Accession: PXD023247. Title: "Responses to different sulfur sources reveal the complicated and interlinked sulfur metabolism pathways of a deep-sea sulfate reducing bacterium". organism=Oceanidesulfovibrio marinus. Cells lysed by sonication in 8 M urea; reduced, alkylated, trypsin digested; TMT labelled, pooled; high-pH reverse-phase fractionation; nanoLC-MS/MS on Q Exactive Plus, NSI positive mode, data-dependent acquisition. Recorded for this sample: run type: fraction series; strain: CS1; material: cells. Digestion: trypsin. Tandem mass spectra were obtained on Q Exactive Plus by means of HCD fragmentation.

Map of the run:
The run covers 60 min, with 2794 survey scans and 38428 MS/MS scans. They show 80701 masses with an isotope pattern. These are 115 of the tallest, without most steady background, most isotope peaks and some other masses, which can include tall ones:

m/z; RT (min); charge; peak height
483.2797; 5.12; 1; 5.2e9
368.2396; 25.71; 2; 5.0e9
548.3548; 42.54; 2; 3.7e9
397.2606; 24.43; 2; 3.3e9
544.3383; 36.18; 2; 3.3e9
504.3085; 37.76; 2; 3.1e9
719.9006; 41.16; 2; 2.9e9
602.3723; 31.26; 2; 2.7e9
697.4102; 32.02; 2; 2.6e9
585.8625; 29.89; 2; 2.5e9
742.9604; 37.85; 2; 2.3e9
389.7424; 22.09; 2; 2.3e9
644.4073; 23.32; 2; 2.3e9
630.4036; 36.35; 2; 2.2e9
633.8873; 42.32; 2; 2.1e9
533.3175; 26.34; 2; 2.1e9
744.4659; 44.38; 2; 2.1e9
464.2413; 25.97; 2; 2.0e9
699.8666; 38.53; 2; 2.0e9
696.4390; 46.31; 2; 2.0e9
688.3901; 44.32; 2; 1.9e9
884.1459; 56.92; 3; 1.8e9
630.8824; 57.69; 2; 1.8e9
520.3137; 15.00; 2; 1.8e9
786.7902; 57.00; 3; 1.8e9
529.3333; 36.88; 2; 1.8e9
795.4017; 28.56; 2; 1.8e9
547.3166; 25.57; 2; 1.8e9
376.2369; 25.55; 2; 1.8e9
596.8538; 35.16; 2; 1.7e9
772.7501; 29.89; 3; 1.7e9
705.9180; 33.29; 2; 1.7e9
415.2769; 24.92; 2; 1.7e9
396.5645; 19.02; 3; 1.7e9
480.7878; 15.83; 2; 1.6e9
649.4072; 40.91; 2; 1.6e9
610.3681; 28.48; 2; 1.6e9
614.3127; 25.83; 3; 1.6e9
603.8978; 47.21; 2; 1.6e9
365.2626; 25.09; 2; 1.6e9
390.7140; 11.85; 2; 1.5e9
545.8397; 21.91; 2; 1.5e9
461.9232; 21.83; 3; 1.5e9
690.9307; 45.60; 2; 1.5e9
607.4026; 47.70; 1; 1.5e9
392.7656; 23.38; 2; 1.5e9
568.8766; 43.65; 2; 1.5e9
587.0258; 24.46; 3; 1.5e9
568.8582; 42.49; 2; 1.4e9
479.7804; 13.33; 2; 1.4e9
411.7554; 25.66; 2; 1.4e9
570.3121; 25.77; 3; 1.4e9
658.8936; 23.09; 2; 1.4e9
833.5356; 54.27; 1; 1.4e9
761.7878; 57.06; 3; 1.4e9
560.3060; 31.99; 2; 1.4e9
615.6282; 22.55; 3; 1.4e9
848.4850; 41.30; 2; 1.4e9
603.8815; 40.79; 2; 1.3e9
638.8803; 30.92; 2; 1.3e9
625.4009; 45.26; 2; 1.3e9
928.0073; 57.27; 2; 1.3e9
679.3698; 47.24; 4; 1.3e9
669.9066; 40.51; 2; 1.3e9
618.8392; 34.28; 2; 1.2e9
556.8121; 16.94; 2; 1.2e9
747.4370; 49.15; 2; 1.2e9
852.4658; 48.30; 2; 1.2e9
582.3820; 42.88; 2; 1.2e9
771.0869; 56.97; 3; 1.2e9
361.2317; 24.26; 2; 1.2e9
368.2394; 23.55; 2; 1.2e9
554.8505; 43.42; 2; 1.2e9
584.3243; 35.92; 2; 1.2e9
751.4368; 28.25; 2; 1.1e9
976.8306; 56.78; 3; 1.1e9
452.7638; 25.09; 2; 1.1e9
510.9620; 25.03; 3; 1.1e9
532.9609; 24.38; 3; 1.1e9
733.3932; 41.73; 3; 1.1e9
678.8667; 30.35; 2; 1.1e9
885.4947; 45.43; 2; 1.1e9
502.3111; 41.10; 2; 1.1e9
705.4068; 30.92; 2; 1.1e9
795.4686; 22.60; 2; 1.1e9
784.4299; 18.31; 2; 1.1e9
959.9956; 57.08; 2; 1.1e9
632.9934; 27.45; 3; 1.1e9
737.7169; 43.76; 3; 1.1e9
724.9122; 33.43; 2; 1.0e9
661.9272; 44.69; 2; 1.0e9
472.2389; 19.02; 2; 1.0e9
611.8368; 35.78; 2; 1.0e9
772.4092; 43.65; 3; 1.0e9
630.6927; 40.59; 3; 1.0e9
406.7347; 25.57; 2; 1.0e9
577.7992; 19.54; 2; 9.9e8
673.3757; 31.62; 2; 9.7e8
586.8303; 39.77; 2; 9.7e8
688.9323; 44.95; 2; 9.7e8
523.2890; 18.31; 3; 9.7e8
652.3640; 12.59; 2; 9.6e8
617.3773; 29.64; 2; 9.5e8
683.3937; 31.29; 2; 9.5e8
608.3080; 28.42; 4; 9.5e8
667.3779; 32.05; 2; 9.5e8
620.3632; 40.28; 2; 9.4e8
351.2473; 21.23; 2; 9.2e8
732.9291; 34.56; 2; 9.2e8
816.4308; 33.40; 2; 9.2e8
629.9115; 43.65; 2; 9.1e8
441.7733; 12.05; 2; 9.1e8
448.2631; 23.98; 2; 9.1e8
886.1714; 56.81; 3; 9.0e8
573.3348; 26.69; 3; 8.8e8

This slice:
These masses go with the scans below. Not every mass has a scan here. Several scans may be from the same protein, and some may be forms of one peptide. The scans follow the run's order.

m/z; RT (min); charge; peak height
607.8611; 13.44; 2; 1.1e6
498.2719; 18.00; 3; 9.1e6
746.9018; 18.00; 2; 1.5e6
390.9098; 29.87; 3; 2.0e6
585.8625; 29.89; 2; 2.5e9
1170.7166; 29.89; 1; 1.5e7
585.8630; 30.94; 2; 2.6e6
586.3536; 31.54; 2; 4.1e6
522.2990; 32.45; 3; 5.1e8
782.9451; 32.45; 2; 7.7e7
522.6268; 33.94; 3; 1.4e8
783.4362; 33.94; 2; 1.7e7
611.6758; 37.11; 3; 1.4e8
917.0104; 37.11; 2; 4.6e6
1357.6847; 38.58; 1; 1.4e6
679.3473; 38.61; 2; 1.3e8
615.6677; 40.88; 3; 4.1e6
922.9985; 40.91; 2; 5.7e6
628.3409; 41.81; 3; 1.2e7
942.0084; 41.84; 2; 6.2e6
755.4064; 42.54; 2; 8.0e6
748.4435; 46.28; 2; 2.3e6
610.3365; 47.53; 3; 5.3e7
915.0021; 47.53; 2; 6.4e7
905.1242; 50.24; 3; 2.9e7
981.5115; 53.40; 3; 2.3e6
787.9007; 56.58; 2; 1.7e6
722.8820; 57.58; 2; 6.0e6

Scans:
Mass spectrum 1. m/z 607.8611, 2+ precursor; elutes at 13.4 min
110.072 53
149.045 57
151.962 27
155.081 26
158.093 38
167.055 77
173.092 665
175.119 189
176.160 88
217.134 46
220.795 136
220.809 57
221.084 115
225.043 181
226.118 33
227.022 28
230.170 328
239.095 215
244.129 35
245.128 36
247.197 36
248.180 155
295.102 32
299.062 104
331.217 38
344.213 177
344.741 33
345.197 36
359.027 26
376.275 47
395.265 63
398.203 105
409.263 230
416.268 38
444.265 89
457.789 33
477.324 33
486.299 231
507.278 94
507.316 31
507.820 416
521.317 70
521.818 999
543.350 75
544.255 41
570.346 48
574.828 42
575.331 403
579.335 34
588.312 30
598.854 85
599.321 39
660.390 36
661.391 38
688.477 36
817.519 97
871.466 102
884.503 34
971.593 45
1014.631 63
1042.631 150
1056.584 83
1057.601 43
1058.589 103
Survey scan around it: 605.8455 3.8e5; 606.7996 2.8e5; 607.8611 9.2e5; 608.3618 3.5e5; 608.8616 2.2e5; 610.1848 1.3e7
Explained peaks: 173.092: y2; 244.129: y3; 398.203: y5; 884.503: y7; 331.217: b1; 688.477: b2; 817.519: b3; 457.789: b4^2; 971.593: b5; 486.299: b5^2; 1042.631: b6; 521.818: b6^2; 570.346: b7^2; 155.081: y2-H2O; 226.118: y3-H2O; 1014.631: a6; 598.854: parent-H2O^2; 230.170: whole tag
Likeliest peptide: [TMT6plex]-TK[TMT6plex]EPGAPG 99%
Source protein: Pyruvate:ferredoxin oxidoreductase (nifJ, A0ABX6NC80)

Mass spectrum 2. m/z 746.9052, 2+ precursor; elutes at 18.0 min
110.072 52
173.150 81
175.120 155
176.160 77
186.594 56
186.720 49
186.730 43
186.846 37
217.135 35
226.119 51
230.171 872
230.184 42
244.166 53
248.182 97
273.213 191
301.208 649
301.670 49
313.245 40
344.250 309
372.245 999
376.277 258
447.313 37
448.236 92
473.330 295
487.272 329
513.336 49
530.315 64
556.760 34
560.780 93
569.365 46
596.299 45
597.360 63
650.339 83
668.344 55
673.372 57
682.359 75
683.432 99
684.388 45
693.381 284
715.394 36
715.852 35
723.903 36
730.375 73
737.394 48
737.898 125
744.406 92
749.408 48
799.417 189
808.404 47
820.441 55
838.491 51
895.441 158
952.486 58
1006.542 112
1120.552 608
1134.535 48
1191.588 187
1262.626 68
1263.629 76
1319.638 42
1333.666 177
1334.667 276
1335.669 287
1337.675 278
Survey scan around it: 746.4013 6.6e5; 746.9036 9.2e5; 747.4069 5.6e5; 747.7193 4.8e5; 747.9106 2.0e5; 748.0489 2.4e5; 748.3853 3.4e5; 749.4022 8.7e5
Explained peaks: 376.277: y1; 513.336: y2; 673.372: y3; 744.406: y4; 1006.542: y6; 301.208: b1; 372.245: b2; 487.272: b3; 650.339: b4; 749.408: b5; 820.441: b6; 273.213: a1; 344.250: a2; 737.898: parent-H2O^2; 110.072: immonium H; 230.171: whole tag
Likeliest peptide: [TMT6plex]-AADYVAC[Carbamidomethyl]HK[TMT6plex] 99%
Source protein: Pyruvate:ferredoxin oxidoreductase (nifJ, A0ABX6NC80)

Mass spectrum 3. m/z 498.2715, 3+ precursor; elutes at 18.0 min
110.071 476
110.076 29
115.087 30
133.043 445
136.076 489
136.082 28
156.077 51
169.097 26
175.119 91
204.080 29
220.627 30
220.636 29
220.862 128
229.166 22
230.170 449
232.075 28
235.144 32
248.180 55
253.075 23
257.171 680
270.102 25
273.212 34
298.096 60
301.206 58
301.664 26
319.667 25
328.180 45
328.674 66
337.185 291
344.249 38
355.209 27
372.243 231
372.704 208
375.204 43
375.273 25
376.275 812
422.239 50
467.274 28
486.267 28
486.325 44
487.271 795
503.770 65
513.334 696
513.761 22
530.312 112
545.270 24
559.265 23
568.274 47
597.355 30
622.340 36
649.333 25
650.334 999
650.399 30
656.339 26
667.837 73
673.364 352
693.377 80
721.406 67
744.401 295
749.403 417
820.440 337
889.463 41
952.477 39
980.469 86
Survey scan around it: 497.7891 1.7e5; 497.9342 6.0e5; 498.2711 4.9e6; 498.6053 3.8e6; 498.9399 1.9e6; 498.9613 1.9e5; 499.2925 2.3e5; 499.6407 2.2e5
Same neutral mass as scan 2, in a different charge state and at about the same time. The peaks in common include that scan's b3, b4, b5, b6, y1, y2, y3 and y4.
Explained peaks: 376.275: y1; 513.334: y2; 257.171: y2^2; 673.364: y3; 337.185: y3^2; 744.401: y4; 372.704: y4^2; 422.239: y5^2; 503.770: y6^2; 301.206: b1; 372.243: b2; 487.271: b3; 650.334: b4; 749.403: b5; 820.440: b6; 980.469: b7; 559.265: b8^2; 656.339: y3-NH3; 328.674: y3-NH3^2; 273.212: a1; 344.249: a2; 622.340: a4; 721.406: a5; 952.477: a7; 204.080: internal-AC[Carbamidomethyl]-CO; 232.075: internal-AC[Carbamidomethyl]; 270.102: internal-C[Carbamidomethyl]H-CO; 298.096: internal-C[Carbamidomethyl]H; 110.071: immonium H; 133.043: immonium C(cam); 136.076: immonium Y; 230.170: whole tag
Likeliest peptide: [TMT6plex]-AADYVAC[Carbamidomethyl]HK[TMT6plex] 99%
Source protein: Pyruvate:ferredoxin oxidoreductase (nifJ, A0ABX6NC80)

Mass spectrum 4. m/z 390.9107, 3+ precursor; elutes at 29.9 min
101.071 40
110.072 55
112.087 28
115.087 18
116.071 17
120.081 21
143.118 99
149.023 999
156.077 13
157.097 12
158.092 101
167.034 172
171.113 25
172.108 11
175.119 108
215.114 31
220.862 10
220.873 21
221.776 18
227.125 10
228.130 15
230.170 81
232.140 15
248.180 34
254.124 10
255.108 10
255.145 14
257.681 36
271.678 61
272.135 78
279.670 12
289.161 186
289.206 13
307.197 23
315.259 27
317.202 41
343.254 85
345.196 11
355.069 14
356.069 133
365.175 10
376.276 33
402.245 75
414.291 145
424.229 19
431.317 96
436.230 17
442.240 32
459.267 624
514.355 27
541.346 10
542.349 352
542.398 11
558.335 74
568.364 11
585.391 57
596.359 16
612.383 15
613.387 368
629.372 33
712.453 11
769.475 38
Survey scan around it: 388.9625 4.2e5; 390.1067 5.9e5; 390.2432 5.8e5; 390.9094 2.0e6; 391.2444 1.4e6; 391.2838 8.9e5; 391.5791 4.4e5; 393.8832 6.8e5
Explained peaks: 175.119: y1; 232.140: y2; 289.161: y3; 402.245: y4; 459.267: y5; 558.335: y6; 279.670: y6^2; 629.372: y7; 343.254: b1; 414.291: b2; 542.349: b3; 613.387: b4; 712.453: b5; 769.475: b6; 158.092: y1-NH3; 215.114: y2-NH3; 272.135: y3-NH3; 442.240: y5-NH3; 596.359: b4-NH3; 315.259: a1; 514.355: a3; 585.391: a4; 143.118: internal-AV-CO; 157.097: internal-VG; 171.113: internal-AV; 101.071: immonium Q; 112.087: immonium R-NH3; 230.170: whole tag
Likeliest peptide: [TMT6plex]-IAQAVGLGGR 99%
Source protein: Pyruvate:ferredoxin oxidoreductase (nifJ, A0ABX6NC80)

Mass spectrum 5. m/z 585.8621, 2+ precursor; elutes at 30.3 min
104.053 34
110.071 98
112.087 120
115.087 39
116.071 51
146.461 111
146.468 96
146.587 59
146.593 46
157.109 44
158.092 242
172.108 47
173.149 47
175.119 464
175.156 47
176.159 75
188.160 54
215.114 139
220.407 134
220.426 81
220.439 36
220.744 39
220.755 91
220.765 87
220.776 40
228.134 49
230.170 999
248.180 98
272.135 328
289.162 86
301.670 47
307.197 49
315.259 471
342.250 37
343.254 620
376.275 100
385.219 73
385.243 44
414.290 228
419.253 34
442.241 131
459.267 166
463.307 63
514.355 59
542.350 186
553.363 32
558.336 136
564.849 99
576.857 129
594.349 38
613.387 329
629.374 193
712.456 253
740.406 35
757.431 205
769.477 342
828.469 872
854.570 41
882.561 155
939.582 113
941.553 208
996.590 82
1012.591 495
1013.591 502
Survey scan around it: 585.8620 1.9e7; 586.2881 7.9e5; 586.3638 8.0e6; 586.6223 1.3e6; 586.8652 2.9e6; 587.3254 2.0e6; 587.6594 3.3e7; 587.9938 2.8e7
Same neutral mass as scan 4, at another charge and at about the same time. Recurring here: that scan's b4, b5, b6, y1, y3, y5, y6 and y7.
Explained peaks: 175.119: y1; 289.162: y3; 459.267: y5; 558.336: y6; 629.374: y7; 757.431: y8; 828.469: y9; 343.254: b1; 414.290: b2; 542.350: b3; 613.387: b4; 712.456: b5; 769.477: b6; 882.561: b7; 939.582: b8; 157.109: y1-H2O; 158.092: y1-NH3; 215.114: y2-NH3; 272.135: y3-NH3; 385.219: y4-NH3; 442.241: y5-NH3; 740.406: y8-NH3; 315.259: a1; 514.355: a3; 854.570: a7; 576.857: parent-H2O^2; 228.134: internal-AVG; 112.087: immonium R-NH3; 230.170: whole tag
Likeliest peptide: [TMT6plex]-IAQAVGLGGR 99%
Source protein: Pyruvate:ferredoxin oxidoreductase (nifJ, A0ABX6NC80)

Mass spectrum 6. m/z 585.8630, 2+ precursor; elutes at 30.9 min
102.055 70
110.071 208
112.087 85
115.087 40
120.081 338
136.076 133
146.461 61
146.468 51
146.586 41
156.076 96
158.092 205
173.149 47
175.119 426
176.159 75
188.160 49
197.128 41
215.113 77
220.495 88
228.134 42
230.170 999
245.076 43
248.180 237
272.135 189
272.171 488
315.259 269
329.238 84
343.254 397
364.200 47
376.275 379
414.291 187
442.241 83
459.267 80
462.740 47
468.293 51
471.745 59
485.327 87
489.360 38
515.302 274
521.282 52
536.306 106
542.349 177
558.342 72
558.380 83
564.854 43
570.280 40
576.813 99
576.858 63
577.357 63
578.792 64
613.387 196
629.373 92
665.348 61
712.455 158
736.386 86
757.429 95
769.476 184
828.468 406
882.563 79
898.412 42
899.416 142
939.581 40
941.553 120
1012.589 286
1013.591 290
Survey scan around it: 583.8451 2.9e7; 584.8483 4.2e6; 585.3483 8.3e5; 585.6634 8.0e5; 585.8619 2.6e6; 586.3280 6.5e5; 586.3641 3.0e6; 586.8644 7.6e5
The same neutral mass as scan 4, at another charge. Shared peaks include scan 4's b2, b3, b4, b5, b6, y1, y5 and y7.
Explained peaks: 175.119: y1; 459.267: y5; 629.373: y7; 757.429: y8; 828.468: y9; 343.254: b1; 414.291: b2; 542.349: b3; 613.387: b4; 712.455: b5; 769.476: b6; 882.563: b7; 939.581: b8; 158.092: y1-NH3; 215.113: y2-NH3; 272.135: y3-NH3; 442.241: y5-NH3; 315.259: a1; 576.858: parent-H2O^2; 228.134: internal-AVG; 112.087: immonium R-NH3; 230.170: whole tag; 577.357: parent-H2O^2+i
Likeliest peptide: [TMT6plex]-IAQAVGLGGR 99%
Source protein: Pyruvate:ferredoxin oxidoreductase (nifJ, A0ABX6NC80)

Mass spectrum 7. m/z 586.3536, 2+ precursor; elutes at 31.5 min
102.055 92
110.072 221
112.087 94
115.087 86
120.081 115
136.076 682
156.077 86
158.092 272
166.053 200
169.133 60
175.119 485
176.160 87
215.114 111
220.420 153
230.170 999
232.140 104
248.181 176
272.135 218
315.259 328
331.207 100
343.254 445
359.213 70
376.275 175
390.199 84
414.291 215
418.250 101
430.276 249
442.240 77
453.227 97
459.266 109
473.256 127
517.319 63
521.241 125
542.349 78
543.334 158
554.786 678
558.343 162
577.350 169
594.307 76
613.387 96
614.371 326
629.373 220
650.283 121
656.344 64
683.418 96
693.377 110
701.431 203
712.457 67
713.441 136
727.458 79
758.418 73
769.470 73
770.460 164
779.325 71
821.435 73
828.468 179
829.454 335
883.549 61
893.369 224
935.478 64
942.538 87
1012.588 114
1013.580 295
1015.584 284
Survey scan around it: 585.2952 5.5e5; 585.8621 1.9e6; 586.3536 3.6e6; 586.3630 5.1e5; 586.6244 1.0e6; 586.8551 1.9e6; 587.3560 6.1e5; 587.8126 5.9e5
Compared with scan 6, the neutral mass is about 0.98 Da heavier. Recurring here: that scan's b1, b2, y1, y5 and y7. Shifted by that mass: that scan's b3 to 543.334, b4 to 614.371, b5 to 713.441, b6 to 770.460, b7 to 883.549.
Explained peaks: 175.119: y1; 232.140: y2; 459.266: y5; 629.373: y7; 758.418: y8; 829.454: y9; 343.254: b1; 414.291: b2; 543.334: b3; 614.371: b4; 713.441: b5; 770.460: b6; 883.549: b7; 158.092: y1-NH3; 215.114: y2-NH3; 272.135: y3-NH3; 442.240: y5-NH3; 315.259: a1; 577.350: parent-H2O^2; 112.087: immonium R-NH3; 230.170: whole tag
Likeliest peptide: [TMT6plex]-IAQ[Deamidated]AVGLGGR 99%
Source protein: Pyruvate:ferredoxin oxidoreductase (nifJ, A0ABX6NC80)

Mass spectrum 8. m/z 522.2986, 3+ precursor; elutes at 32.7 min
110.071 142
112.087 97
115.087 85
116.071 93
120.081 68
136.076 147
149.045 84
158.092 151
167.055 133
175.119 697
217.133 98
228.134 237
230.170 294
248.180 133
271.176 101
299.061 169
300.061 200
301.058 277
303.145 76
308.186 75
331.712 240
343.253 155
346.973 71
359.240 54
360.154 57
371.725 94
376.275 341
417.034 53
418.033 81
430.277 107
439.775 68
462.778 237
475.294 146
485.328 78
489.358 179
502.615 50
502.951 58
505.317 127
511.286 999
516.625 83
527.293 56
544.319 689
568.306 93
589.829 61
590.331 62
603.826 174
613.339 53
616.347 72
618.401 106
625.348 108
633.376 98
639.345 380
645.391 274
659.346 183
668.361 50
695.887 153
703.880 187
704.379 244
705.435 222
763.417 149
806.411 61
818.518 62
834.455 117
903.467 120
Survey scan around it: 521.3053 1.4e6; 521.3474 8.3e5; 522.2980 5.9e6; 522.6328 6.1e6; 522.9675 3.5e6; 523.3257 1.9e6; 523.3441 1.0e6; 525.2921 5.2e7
Explained peaks: 175.119: y1; 359.240: y3; 430.277: y4; 544.319: y5; 659.346: y6; 806.411: y7; 903.467: y8; 343.253: b1; 331.712: b3^2; 511.286: b6^2; 568.306: b7^2; 603.826: b8^2; 639.345: b9^2; 695.887: b10^2; 158.092: y1-NH3; 271.176: y2-NH3; 527.293: y5-NH3; 645.391: b3-NH3; 371.725: b4-NH3^2; 516.625: parent-NH3^3; 360.154: internal-PFD; 112.087: immonium R-NH3; 120.081: immonium F; 136.076: immonium Y; 230.170: whole tag
Likeliest peptide: [TMT6plex]-LYRPFDNAALR 99%
Source protein: Pyruvate:ferredoxin oxidoreductase (nifJ, A0ABX6NC80)

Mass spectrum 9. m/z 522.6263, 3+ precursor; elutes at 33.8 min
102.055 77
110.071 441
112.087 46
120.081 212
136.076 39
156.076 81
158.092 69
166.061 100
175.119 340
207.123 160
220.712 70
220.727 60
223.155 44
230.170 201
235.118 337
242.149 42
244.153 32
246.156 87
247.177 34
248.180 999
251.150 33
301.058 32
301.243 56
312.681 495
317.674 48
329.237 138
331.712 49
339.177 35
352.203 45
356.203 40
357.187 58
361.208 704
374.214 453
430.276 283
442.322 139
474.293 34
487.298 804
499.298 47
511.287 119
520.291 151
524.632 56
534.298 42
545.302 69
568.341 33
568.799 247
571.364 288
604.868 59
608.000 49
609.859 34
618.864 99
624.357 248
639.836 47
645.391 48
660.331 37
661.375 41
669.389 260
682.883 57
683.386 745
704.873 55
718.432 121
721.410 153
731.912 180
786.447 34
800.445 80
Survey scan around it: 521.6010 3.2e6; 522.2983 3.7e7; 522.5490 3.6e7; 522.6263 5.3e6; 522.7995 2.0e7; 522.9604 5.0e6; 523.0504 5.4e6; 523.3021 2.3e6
Against scan 8, this peptide measures about 0.98 Da heavier. Recurring here: that scan's b3^2, b6^2, y1 and y4. Moved by the same mass, divided by the ion's charge: scan 8's b7^2 to 568.799, b9^2 to 639.836, y5 to 545.302, y6 to 660.331.
Explained peaks: 175.119: y1; 430.276: y4; 545.302: y5; 660.331: y6; 331.712: b3^2; 511.287: b6^2; 568.799: b7^2; 639.836: b9^2; 158.092: y1-NH3; 645.391: b3-NH3; 112.087: immonium R-NH3; 120.081: immonium F; 136.076: immonium Y; 230.170: whole tag
Likeliest peptide: [TMT6plex]-LYRPFDN[Deamidated]AALR 99%
Source protein: Pyruvate:ferredoxin oxidoreductase (nifJ, A0ABX6NC80)

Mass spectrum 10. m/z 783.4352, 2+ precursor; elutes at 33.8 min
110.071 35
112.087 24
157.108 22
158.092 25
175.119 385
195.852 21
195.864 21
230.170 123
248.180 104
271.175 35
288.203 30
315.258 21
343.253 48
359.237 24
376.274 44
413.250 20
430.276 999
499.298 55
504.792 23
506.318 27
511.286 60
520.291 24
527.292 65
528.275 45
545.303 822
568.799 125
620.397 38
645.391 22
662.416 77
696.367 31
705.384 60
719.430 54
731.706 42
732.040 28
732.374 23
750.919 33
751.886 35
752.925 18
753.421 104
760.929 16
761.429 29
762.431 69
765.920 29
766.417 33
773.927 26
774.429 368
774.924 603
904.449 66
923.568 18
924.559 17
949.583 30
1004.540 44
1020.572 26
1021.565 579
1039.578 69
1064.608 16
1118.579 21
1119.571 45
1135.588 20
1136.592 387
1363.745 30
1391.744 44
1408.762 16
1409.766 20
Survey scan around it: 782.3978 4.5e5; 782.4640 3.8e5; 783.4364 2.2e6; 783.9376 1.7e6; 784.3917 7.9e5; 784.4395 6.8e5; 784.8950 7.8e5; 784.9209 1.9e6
Same neutral mass as scan 9, in a different charge state and at about the same time. Shared peaks include scan 9's b6^2, b7^2, y1, y4 and y5.
Explained peaks: 175.119: y1; 288.203: y2; 359.237: y3; 430.276: y4; 545.303: y5; 904.449: y8; 343.253: b1; 506.318: b2; 662.416: b3; 1021.565: b6; 511.286: b6^2; 1136.592: b7; 568.799: b7^2; 1391.744: b10; 157.108: y1-H2O; 158.092: y1-NH3; 271.175: y2-NH3; 413.250: y4-NH3; 528.275: y5-NH3; 645.391: b3-NH3; 1004.540: b6-NH3; 1118.579: b7-H2O; 1119.571: b7-NH3; 315.258: a1; 1363.745: a10; 774.429: parent-H2O^2; 774.924: parent-NH3^2; 112.087: immonium R-NH3; 230.170: whole tag
Likeliest peptide: [TMT6plex]-LYRPFDN[Deamidated]AALR 99%
Source protein: Pyruvate:ferredoxin oxidoreductase (nifJ, A0ABX6NC80)

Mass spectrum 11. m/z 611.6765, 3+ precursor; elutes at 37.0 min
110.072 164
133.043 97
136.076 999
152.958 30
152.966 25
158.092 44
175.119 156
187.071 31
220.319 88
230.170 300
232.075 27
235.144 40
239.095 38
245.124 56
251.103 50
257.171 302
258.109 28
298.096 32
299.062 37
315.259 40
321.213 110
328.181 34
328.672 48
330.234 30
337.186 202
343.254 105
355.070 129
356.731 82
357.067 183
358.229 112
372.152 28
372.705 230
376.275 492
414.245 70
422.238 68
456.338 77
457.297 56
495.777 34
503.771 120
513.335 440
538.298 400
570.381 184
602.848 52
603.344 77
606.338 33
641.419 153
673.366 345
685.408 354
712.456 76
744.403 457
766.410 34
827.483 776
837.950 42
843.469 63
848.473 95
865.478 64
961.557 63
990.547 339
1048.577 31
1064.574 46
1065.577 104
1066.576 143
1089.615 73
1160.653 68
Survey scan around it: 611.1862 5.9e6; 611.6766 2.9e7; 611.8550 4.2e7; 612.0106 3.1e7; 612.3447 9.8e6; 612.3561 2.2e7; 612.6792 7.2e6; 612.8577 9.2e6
Relative to scan 2, this peptide measures about 340.21 Da heavier. Recurring here: scan 2's y1, y2, y3 and y4. Shifted by that mass: that scan's b1 to 641.419 (b4 here), b2 to 712.456 (b5 here), b3 to 827.483 (b6 here), b4 to 990.547 (b7 here), b5 to 1089.615 (b8 here).
Explained peaks: 376.275: y1; 513.335: y2; 257.171: y2^2; 673.366: y3; 337.186: y3^2; 744.403: y4; 372.705: y4^2; 843.469: y5; 422.238: y5^2; 503.771: y6^2; 343.254: b1; 456.338: b2; 570.381: b3; 641.419: b4; 712.456: b5; 827.483: b6; 990.547: b7; 1089.615: b8; 1160.653: b9; 328.672: y3-NH3^2; 315.259: a1; 187.071: internal-AD; 232.075: internal-AC[Carbamidomethyl]; 258.109: internal-AAD; 298.096: internal-C[Carbamidomethyl]H; 372.152: internal-NAAD; 110.072: immonium H; 133.043: immonium C(cam); 136.076: immonium Y; 230.170: whole tag
Likeliest peptide: [TMT6plex]-LINAADYVAC[Carbamidomethyl]HK[TMT6plex] 99%
Source protein: Pyruvate:ferredoxin oxidoreductase (nifJ, A0ABX6NC80)

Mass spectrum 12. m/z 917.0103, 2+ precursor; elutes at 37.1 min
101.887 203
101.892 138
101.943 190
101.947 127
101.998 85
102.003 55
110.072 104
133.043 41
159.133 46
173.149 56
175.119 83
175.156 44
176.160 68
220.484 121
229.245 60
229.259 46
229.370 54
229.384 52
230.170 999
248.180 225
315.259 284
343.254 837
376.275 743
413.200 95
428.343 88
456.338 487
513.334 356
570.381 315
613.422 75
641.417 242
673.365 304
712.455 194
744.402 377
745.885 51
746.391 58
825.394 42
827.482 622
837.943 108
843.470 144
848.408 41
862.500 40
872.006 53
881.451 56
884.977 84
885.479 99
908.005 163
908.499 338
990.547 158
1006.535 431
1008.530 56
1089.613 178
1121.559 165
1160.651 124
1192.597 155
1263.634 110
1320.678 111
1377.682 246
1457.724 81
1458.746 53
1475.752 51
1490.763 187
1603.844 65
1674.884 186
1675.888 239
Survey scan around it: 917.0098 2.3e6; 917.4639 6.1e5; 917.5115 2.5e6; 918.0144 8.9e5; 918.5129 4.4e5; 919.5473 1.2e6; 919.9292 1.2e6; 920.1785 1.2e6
The same neutral mass as scan 11, at another charge and at about the same time. Shared peaks include scan 11's b7, b8, b9, y1, y2, y3, y4 and y5.
Explained peaks: 376.275: y1; 513.334: y2; 673.365: y3; 744.402: y4; 843.470: y5; 1006.535: y6; 1121.559: y7; 1192.597: y8; 1263.634: y9; 1377.682: y10; 1490.763: y11; 745.885: y11^2; 343.254: b1; 456.338: b2; 570.381: b3; 641.417: b4; 712.455: b5; 827.482: b6; 990.547: b7; 1089.613: b8; 1160.651: b9; 1320.678: b10; 315.259: a1; 428.343: a2; 613.422: a4; 908.005: parent-H2O^2; 908.499: parent-NH3^2; 110.072: immonium H; 133.043: immonium C(cam); 230.170: whole tag; 746.391: y11^2+i
Likeliest peptide: [TMT6plex]-LINAADYVAC[Carbamidomethyl]HK[TMT6plex] 99%
Source protein: Pyruvate:ferredoxin oxidoreductase (nifJ, A0ABX6NC80)

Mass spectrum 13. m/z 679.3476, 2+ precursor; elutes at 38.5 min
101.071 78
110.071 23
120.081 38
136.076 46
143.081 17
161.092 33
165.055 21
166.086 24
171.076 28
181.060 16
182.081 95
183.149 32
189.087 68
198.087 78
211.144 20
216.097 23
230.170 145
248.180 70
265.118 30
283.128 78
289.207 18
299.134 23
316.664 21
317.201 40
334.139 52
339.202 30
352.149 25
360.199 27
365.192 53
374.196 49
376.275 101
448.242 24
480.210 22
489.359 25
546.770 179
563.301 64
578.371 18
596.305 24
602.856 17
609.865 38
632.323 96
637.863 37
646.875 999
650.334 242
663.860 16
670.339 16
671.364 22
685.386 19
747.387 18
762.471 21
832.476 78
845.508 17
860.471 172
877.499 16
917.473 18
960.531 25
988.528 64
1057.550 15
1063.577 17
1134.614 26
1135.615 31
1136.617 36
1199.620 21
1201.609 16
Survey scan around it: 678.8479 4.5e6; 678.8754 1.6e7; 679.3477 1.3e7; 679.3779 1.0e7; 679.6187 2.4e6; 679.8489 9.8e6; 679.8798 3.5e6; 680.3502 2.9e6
Explained peaks: 182.081: y1; 283.128: y2; 563.301: b3; 650.334: b4; 747.387: b5; 860.471: b6; 988.528: b7; 265.118: y2-H2O; 352.149: y3-H2O; 480.210: y4-H2O; 632.323: b4-H2O; 1057.550: b8-H2O; 832.476: a6; 960.531: a7; 670.339: parent-H2O^2; 339.202: internal-PIQ; 101.071: immonium Q; 120.081: immonium F; 136.076: immonium Y; 230.170: whole tag
Likeliest peptide: [TMT6plex]-FGESPIQSTY 99%
Source protein: Pyruvate:ferredoxin oxidoreductase (nifJ, A0ABX6NC80)

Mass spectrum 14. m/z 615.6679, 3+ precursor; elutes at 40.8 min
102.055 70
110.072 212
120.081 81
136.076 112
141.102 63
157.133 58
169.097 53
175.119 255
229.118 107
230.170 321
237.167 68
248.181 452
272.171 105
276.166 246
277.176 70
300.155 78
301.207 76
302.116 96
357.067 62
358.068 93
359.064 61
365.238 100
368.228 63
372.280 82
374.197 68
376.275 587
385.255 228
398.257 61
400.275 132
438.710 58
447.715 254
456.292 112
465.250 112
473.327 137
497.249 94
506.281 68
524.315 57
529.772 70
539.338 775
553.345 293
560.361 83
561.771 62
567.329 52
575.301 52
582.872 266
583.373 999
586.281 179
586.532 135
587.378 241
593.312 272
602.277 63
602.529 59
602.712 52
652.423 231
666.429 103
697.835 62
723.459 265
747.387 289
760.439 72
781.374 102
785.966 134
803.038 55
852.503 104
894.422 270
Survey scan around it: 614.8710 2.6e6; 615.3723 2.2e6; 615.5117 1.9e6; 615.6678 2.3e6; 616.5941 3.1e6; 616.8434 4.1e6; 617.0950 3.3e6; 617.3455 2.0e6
Explained peaks: 376.275: y1; 539.338: y2; 652.423: y3; 723.459: y4; 852.503: y5; 506.281: b2; 593.312: b3; 747.387: b5; 894.422: b6; 575.301: b3-H2O; 300.155: internal-VEA; 302.116: internal-PGM[Oxidation]; 102.055: immonium E; 120.081: immonium F; 136.076: immonium Y; 230.170: whole tag
Likeliest peptide: [TMT6plex]-EFSPGM[Oxidation]VEAIYK[TMT6plex] 99%
Source protein: Pyruvate:ferredoxin oxidoreductase (nifJ, A0ABX6NC80)

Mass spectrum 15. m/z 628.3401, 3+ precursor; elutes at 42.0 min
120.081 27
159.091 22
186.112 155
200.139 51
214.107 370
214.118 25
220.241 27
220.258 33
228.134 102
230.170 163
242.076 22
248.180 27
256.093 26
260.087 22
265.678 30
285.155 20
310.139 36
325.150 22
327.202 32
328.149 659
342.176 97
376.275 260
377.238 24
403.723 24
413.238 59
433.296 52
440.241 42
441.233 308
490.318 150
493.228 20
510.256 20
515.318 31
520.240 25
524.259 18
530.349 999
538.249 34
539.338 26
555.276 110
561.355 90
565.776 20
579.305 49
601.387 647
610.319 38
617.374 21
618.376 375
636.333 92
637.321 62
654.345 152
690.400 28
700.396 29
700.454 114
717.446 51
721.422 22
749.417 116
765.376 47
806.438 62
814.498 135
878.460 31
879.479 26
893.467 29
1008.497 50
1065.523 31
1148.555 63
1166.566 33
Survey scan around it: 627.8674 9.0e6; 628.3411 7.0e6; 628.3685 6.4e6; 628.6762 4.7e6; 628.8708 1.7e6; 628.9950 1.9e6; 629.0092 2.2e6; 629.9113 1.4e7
Explained peaks: 376.275: y1; 490.318: y2; 561.355: y3; 618.376: y4; 717.446: y5; 377.238: b1; 636.333: b3; 749.417: b4; 806.438: b5; 893.467: b6; 1008.497: b7; 1065.523: b8; 1166.566: b9; 1148.555: b9-H2O; 721.422: a4; 228.134: internal-GLG; 242.076: internal-GSD-H2O; 260.087: internal-GSD; 342.176: internal-VGAN; 120.081: immonium F; 159.091: immonium W; 230.170: whole tag
Likeliest peptide: [TMT6plex]-FW[Oxidation]GLGSDGTVGANK[TMT6plex] 75%
Source protein: Pyruvate:ferredoxin oxidoreductase (nifJ, A0ABX6NC80), if the peptide is right

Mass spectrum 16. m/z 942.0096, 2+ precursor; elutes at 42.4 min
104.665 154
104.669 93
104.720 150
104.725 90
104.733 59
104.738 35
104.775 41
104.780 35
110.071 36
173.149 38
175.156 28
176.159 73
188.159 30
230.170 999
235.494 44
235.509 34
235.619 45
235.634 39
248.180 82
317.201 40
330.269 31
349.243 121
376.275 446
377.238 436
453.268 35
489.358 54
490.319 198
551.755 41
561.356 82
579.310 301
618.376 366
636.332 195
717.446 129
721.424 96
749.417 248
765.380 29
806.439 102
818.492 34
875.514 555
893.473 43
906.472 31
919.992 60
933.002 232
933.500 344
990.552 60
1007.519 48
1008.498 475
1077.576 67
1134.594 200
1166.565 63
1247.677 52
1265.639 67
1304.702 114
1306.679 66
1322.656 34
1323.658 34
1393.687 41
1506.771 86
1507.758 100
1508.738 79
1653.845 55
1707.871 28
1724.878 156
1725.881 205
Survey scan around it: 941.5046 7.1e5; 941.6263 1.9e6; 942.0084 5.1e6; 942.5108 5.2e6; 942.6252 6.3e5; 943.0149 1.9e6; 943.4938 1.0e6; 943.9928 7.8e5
Explained peaks: 376.275: y1; 490.319: y2; 561.356: y3; 618.376: y4; 717.446: y5; 818.492: y6; 875.514: y7; 1077.576: y9; 1134.594: y10; 1247.677: y11; 1304.702: y12; 1506.771: y13; 377.238: b1; 579.310: b2; 636.332: b3; 749.417: b4; 806.439: b5; 893.473: b6; 1008.498: b7; 1166.565: b9; 1265.639: b10; 1322.656: b11; 1393.687: b12; 349.243: a1; 721.424: a4; 933.002: parent-H2O^2; 933.500: parent-NH3^2; 230.170: whole tag; 1323.658: b11+i
Likeliest peptide: [TMT6plex]-FW[Oxidation]GLGSDGTVGANK[TMT6plex] 90%
Source protein: Pyruvate:ferredoxin oxidoreductase (nifJ, A0ABX6NC80)

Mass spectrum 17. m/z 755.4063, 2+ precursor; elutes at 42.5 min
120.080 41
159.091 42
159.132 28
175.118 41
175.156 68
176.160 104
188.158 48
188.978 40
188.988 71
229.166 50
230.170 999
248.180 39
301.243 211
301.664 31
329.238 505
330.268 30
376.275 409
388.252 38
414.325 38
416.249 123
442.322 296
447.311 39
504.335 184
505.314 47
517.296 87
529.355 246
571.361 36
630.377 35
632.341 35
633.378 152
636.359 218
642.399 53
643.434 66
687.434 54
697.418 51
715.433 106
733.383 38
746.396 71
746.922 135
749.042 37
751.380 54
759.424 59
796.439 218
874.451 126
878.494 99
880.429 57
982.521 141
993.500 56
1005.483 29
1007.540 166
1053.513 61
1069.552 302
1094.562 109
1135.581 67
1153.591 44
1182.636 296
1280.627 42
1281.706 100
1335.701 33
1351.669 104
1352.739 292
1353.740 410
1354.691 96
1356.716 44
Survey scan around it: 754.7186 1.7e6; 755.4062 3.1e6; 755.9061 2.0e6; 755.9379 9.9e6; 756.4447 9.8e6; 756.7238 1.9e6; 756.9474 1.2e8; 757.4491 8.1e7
Explained peaks: 376.275: y1; 505.314: y2; 636.359: y3; 751.380: y4; 880.429: y5; 993.500: y6; 1094.562: y7; 416.249: b1; 517.296: b2; 630.377: b3; 759.424: b4; 874.451: b5; 1005.483: b6; 733.383: y4-H2O; 388.252: a1; 746.396: parent-H2O^2; 159.091: immonium W; 230.170: whole tag
Likeliest peptide: [TMT6plex]-WTLEDMEK[TMT6plex] 99%
Source protein: Pyruvate:ferredoxin oxidoreductase (nifJ, A0ABX6NC80)

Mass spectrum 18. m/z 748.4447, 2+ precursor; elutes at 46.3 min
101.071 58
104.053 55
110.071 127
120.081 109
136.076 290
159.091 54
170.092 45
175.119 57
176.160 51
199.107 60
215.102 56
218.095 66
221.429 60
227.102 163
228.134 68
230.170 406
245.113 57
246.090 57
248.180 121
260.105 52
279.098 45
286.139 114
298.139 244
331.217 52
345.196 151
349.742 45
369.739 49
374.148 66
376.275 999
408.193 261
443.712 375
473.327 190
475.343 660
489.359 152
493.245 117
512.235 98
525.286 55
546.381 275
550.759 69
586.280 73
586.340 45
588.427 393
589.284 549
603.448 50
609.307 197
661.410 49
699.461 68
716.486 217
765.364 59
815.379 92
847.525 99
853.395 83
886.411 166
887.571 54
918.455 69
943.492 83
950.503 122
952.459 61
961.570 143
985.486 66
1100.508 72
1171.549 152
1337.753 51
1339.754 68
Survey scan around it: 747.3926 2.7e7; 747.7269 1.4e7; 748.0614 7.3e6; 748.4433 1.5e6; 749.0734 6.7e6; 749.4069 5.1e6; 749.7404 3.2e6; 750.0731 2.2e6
Explained peaks: 376.275: y1; 489.359: y2; 546.381: y3; 661.410: y4; 887.571: y6; 331.217: b1; 609.307: b3; 950.503: b6; 286.139: internal-LDG; 136.076: immonium Y; 230.170: whole tag
Likeliest peptide: [TMT6plex]-TYDILDGIK[TMT6plex] 99%
Source protein: Pyruvate:ferredoxin oxidoreductase (nifJ, A0ABX6NC80)

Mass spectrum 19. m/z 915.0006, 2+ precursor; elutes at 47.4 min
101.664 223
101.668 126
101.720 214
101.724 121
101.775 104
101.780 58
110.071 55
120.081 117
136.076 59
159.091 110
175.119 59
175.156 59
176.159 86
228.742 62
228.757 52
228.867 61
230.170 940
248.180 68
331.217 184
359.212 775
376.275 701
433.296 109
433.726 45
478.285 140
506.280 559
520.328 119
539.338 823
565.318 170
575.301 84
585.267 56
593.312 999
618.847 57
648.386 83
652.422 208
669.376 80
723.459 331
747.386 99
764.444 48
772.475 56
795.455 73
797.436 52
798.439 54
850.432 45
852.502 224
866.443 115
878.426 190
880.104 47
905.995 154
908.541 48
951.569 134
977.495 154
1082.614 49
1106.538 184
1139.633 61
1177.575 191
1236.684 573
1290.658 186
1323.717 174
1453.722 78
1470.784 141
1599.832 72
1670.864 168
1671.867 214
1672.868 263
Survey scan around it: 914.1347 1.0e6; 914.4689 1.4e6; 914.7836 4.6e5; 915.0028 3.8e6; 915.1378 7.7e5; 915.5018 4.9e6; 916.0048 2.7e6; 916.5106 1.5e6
Relative to scan 14, this peptide measures about 16.00 Da lighter. Recurring here: that scan's b2, b3, b5, y1, y2, y3, y4 and y5. Moved by the same mass: scan 14's b6 to 878.426.
Explained peaks: 376.275: y1; 539.338: y2; 652.422: y3; 723.459: y4; 852.502: y5; 951.569: y6; 1082.614: y7; 1139.633: y8; 1236.684: y9; 618.847: y9^2; 1323.717: y10; 1470.784: y11; 359.212: b1; 506.280: b2; 593.312: b3; 747.386: b5; 878.426: b6; 977.495: b7; 1106.538: b8; 1177.575: b9; 1290.658: b10; 1453.722: b11; 575.301: b3-H2O; 331.217: a1; 478.285: a2; 565.318: a3; 850.432: a6; 905.995: parent-H2O^2; 585.267: internal-PGMVEA; 120.081: immonium F; 136.076: immonium Y; 230.170: whole tag
Likeliest peptide: [TMT6plex]-EFSPGMVEAIYK[TMT6plex] 99%
Source protein: Pyruvate:ferredoxin oxidoreductase (nifJ, A0ABX6NC80)

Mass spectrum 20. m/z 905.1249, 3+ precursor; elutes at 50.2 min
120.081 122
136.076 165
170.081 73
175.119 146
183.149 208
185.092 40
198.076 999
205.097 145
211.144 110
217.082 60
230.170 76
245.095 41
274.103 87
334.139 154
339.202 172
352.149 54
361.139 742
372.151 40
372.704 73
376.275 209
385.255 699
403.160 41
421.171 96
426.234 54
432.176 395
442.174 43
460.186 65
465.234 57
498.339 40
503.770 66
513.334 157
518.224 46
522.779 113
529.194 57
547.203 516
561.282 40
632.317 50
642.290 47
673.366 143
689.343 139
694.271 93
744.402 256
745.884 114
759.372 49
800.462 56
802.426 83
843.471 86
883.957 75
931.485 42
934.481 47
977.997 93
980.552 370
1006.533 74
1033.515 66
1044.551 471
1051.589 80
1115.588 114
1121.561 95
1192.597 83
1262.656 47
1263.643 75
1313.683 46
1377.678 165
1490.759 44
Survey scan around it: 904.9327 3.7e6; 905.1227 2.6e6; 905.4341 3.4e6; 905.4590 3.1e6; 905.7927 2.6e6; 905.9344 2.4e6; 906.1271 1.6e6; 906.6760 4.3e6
Compared with scan 11, the neutral mass is about 880.35 Da heavier. The peaks in common include scan 11's y1, y2, y3, y4, y4^2, y5 and y6^2.
Explained peaks: 376.275: y1; 513.334: y2; 673.366: y3; 744.402: y4; 372.704: y4^2; 843.471: y5; 1006.533: y6; 503.770: y6^2; 1121.561: y7; 561.282: y7^2; 1192.597: y8; 1263.643: y9; 632.317: y9^2; 1377.678: y10; 689.343: y10^2; 1490.759: y11; 745.884: y11^2; 802.426: y12^2; 883.957: y13^2; 934.481: y14^2; 977.997: y15^2; 205.097: b2; 334.139: b3; 421.171: b4; 518.224: b5; 759.372: b7; 1033.515: y16-NH3^2; 403.160: b4-H2O; 274.103: internal-GES; 339.202: internal-PIQ; 352.149: internal-STY; 372.151: internal-NAAD; 426.234: internal-SPIQ; 465.234: internal-STYL; 120.081: immonium F; 136.076: immonium Y; 230.170: whole tag
Likeliest peptide: FGESPIQSTYLINAADYVAC[Carbamidomethyl]HK[TMT6plex] 99%
Source protein: Pyruvate:ferredoxin oxidoreductase (nifJ, A0ABX6NC80)

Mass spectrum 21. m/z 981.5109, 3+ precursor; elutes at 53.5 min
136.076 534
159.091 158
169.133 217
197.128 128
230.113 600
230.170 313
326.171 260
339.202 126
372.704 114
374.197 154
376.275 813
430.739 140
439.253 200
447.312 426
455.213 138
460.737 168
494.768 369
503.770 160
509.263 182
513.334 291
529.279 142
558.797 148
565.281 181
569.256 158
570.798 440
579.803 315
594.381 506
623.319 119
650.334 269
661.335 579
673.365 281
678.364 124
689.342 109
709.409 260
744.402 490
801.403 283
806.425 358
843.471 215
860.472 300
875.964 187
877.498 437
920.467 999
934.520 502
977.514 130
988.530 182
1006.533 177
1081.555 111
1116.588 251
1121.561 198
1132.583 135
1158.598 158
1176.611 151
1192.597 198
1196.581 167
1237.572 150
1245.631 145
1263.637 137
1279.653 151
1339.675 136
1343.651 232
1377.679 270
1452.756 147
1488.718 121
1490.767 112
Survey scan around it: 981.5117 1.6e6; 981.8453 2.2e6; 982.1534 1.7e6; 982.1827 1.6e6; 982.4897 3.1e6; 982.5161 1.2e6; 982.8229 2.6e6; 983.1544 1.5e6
Against scan 20, this peptide measures about 229.16 Da heavier. Shared peaks include that scan's y6, y6^2, y7, y8, y9, y10, y10^2 and y11. Moved by the same mass: scan 20's b4 to 650.334, b7 to 988.530.
Explained peaks: 376.275: y1; 513.334: y2; 673.365: y3; 744.402: y4; 372.704: y4^2; 843.471: y5; 1006.533: y6; 503.770: y6^2; 1121.561: y7; 1192.597: y8; 1263.637: y9; 1377.679: y10; 689.342: y10^2; 1490.767: y11; 650.334: b4; 860.472: b6; 988.530: b7; 1176.611: b9; 1339.675: b10; 1452.756: b11; 1245.631: y9-H2O; 623.319: y9-H2O^2; 1158.598: b9-H2O; 339.202: internal-PIQ; 136.076: immonium Y; 230.170: whole tag
Likeliest peptide: [TMT6plex]-FGESPIQSTYLINAADYVAC[Carbamidomethyl]HK[TMT6plex] 99%
Source protein: Pyruvate:ferredoxin oxidoreductase (nifJ, A0ABX6NC80)
Probably mixed in: [TMT6plex]-GYDLQNPVEENIFDM[Oxidation]GPADFAK[TMT6plex] (3+), giving 447.312: y2; 565.281: b3; 594.381: y3; 678.364: b4; 709.409: y4; 806.425: b5; 877.498: y6; 920.467: b6; 934.520: y7; 1081.555: y8; 1116.588: b8; 1196.581: y9; 1343.651: y10; 1488.718: b11

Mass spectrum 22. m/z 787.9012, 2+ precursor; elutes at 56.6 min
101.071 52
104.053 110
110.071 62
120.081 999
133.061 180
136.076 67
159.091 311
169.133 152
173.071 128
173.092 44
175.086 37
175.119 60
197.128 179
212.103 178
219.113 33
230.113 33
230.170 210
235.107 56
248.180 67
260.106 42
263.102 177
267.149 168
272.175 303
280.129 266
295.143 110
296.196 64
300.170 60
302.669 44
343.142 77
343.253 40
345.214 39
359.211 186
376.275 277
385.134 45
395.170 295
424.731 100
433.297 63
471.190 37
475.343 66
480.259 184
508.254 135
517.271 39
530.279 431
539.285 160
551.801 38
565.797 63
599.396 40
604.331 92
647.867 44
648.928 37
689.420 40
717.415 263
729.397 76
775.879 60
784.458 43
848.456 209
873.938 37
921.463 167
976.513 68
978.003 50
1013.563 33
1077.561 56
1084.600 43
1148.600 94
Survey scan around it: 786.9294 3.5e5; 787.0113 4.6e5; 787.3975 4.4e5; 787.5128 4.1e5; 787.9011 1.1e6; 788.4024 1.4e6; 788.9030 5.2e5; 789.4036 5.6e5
Explained peaks: 133.061: y1; 280.129: y2; 343.253: b1; 604.331: b3; 717.415: b4; 848.456: b5; 976.513: b6; 1077.561: b7; 1148.600: b8; 263.102: y2-NH3; 784.458: b5-CH4SO; 1013.563: b7-CH4SO; 1084.600: b8-CH4SO; 689.420: a4; 101.071: immonium Q; 104.053: immonium M; 120.081: immonium F; 230.170: whole tag
Likeliest peptide: [TMT6plex]-INM[Oxidation]IMQTAFFN 99%
Source protein: Pyruvate:ferredoxin oxidoreductase (nifJ, A0ABX6NC80)

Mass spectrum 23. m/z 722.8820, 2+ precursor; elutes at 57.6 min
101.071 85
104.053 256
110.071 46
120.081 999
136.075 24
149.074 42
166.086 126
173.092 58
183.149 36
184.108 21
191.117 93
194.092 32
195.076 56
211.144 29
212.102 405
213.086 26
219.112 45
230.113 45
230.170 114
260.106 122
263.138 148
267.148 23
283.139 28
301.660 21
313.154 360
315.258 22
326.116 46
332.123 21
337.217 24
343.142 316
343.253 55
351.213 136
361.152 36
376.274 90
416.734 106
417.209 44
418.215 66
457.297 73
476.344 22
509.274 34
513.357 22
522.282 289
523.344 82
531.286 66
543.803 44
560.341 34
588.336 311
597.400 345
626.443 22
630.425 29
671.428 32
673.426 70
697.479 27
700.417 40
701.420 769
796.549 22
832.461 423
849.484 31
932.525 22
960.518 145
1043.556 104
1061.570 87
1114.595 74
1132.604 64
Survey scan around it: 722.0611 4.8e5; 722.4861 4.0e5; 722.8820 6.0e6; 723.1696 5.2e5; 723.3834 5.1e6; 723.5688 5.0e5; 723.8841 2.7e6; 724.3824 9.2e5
Explained peaks: 166.086: y1; 313.154: y2; 343.253: b1; 457.297: b2; 588.336: b3; 701.420: b4; 832.461: b5; 960.518: b6; 1061.570: b7; 1132.604: b8; 1043.556: b7-H2O; 1114.595: b8-H2O; 315.258: a1; 560.341: a3; 673.426: a4; 932.525: a6; 173.092: internal-TA; 191.117: internal-AF-CO; 212.102: internal-QT-H2O; 219.112: internal-AF; 230.113: internal-QT; 260.106: internal-MQ; 343.142: internal-MQT-H2O; 361.152: internal-MQT; 101.071: immonium Q; 104.053: immonium M; 120.081: immonium F; 230.170: whole tag
Likeliest peptide: [TMT6plex]-INMIMQTAFF 99%
Source protein: Pyruvate:ferredoxin oxidoreductase (nifJ, A0ABX6NC80)

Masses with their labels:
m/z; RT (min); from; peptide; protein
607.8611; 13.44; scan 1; [TMT6plex]-TK[TMT6plex]EPGAPG; nifJ
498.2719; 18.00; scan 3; [TMT6plex]-AADYVAC[Carbamidomethyl]HK[TMT6plex]; nifJ
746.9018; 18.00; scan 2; [TMT6plex]-AADYVAC[Carbamidomethyl]HK[TMT6plex]; nifJ
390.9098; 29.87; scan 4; [TMT6plex]-IAQAVGLGGR; nifJ
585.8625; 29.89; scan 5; [TMT6plex]-IAQAVGLGGR; nifJ
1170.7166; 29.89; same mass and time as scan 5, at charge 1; [TMT6plex]-IAQAVGLGGR; nifJ
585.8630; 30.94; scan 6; [TMT6plex]-IAQAVGLGGR; nifJ
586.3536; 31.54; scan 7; [TMT6plex]-IAQ[Deamidated]AVGLGGR; nifJ
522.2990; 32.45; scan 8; [TMT6plex]-LYRPFDNAALR; nifJ
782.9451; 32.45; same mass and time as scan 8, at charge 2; [TMT6plex]-LYRPFDNAALR; nifJ
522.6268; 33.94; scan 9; [TMT6plex]-LYRPFDN[Deamidated]AALR; nifJ
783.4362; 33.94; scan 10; [TMT6plex]-LYRPFDN[Deamidated]AALR; nifJ
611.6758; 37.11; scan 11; [TMT6plex]-LINAADYVAC[Carbamidomethyl]HK[TMT6plex]; nifJ
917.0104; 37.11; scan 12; [TMT6plex]-LINAADYVAC[Carbamidomethyl]HK[TMT6plex]; nifJ
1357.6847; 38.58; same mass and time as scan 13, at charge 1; [TMT6plex]-FGESPIQSTY; nifJ
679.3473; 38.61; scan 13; [TMT6plex]-FGESPIQSTY; nifJ
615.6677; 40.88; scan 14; [TMT6plex]-EFSPGM[Oxidation]VEAIYK[TMT6plex]; nifJ
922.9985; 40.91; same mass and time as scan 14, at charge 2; [TMT6plex]-EFSPGM[Oxidation]VEAIYK[TMT6plex]; nifJ
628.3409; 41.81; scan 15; [TMT6plex]-FW[Oxidation]GLGSDGTVGANK[TMT6plex] (uncertain); nifJ, if the peptide is right
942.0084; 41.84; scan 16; [TMT6plex]-FW[Oxidation]GLGSDGTVGANK[TMT6plex]; nifJ
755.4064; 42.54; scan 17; [TMT6plex]-WTLEDMEK[TMT6plex]; nifJ
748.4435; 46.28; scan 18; [TMT6plex]-TYDILDGIK[TMT6plex]; nifJ
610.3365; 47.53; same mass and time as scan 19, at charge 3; [TMT6plex]-EFSPGMVEAIYK[TMT6plex]; nifJ
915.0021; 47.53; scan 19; [TMT6plex]-EFSPGMVEAIYK[TMT6plex]; nifJ
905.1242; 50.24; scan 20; FGESPIQSTYLINAADYVAC[Carbamidomethyl]HK[TMT6plex]; nifJ
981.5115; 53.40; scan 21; [TMT6plex]-FGESPIQSTYLINAADYVAC[Carbamidomethyl]HK[TMT6plex]; nifJ
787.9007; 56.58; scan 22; [TMT6plex]-INM[Oxidation]IMQTAFFN; nifJ
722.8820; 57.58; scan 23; [TMT6plex]-INMIMQTAFF; nifJ

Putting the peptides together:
- Scans 1, 2, 3, 4, 5, 6, 7, 8, 9, 10, 11, 12, 13, 14, 16, 17, 18, 19, 20, 21, 22 and 23: 13 peptides of Pyruvate:ferredoxin oxidoreductase (nifJ, A0ABX6NC80). These scans cover residues 304-314, 330-337, 368-379, 420-433, 468-489, 495-503, 514-521 and 546-566 of its 1219 residues. Scan 15 may belong here too.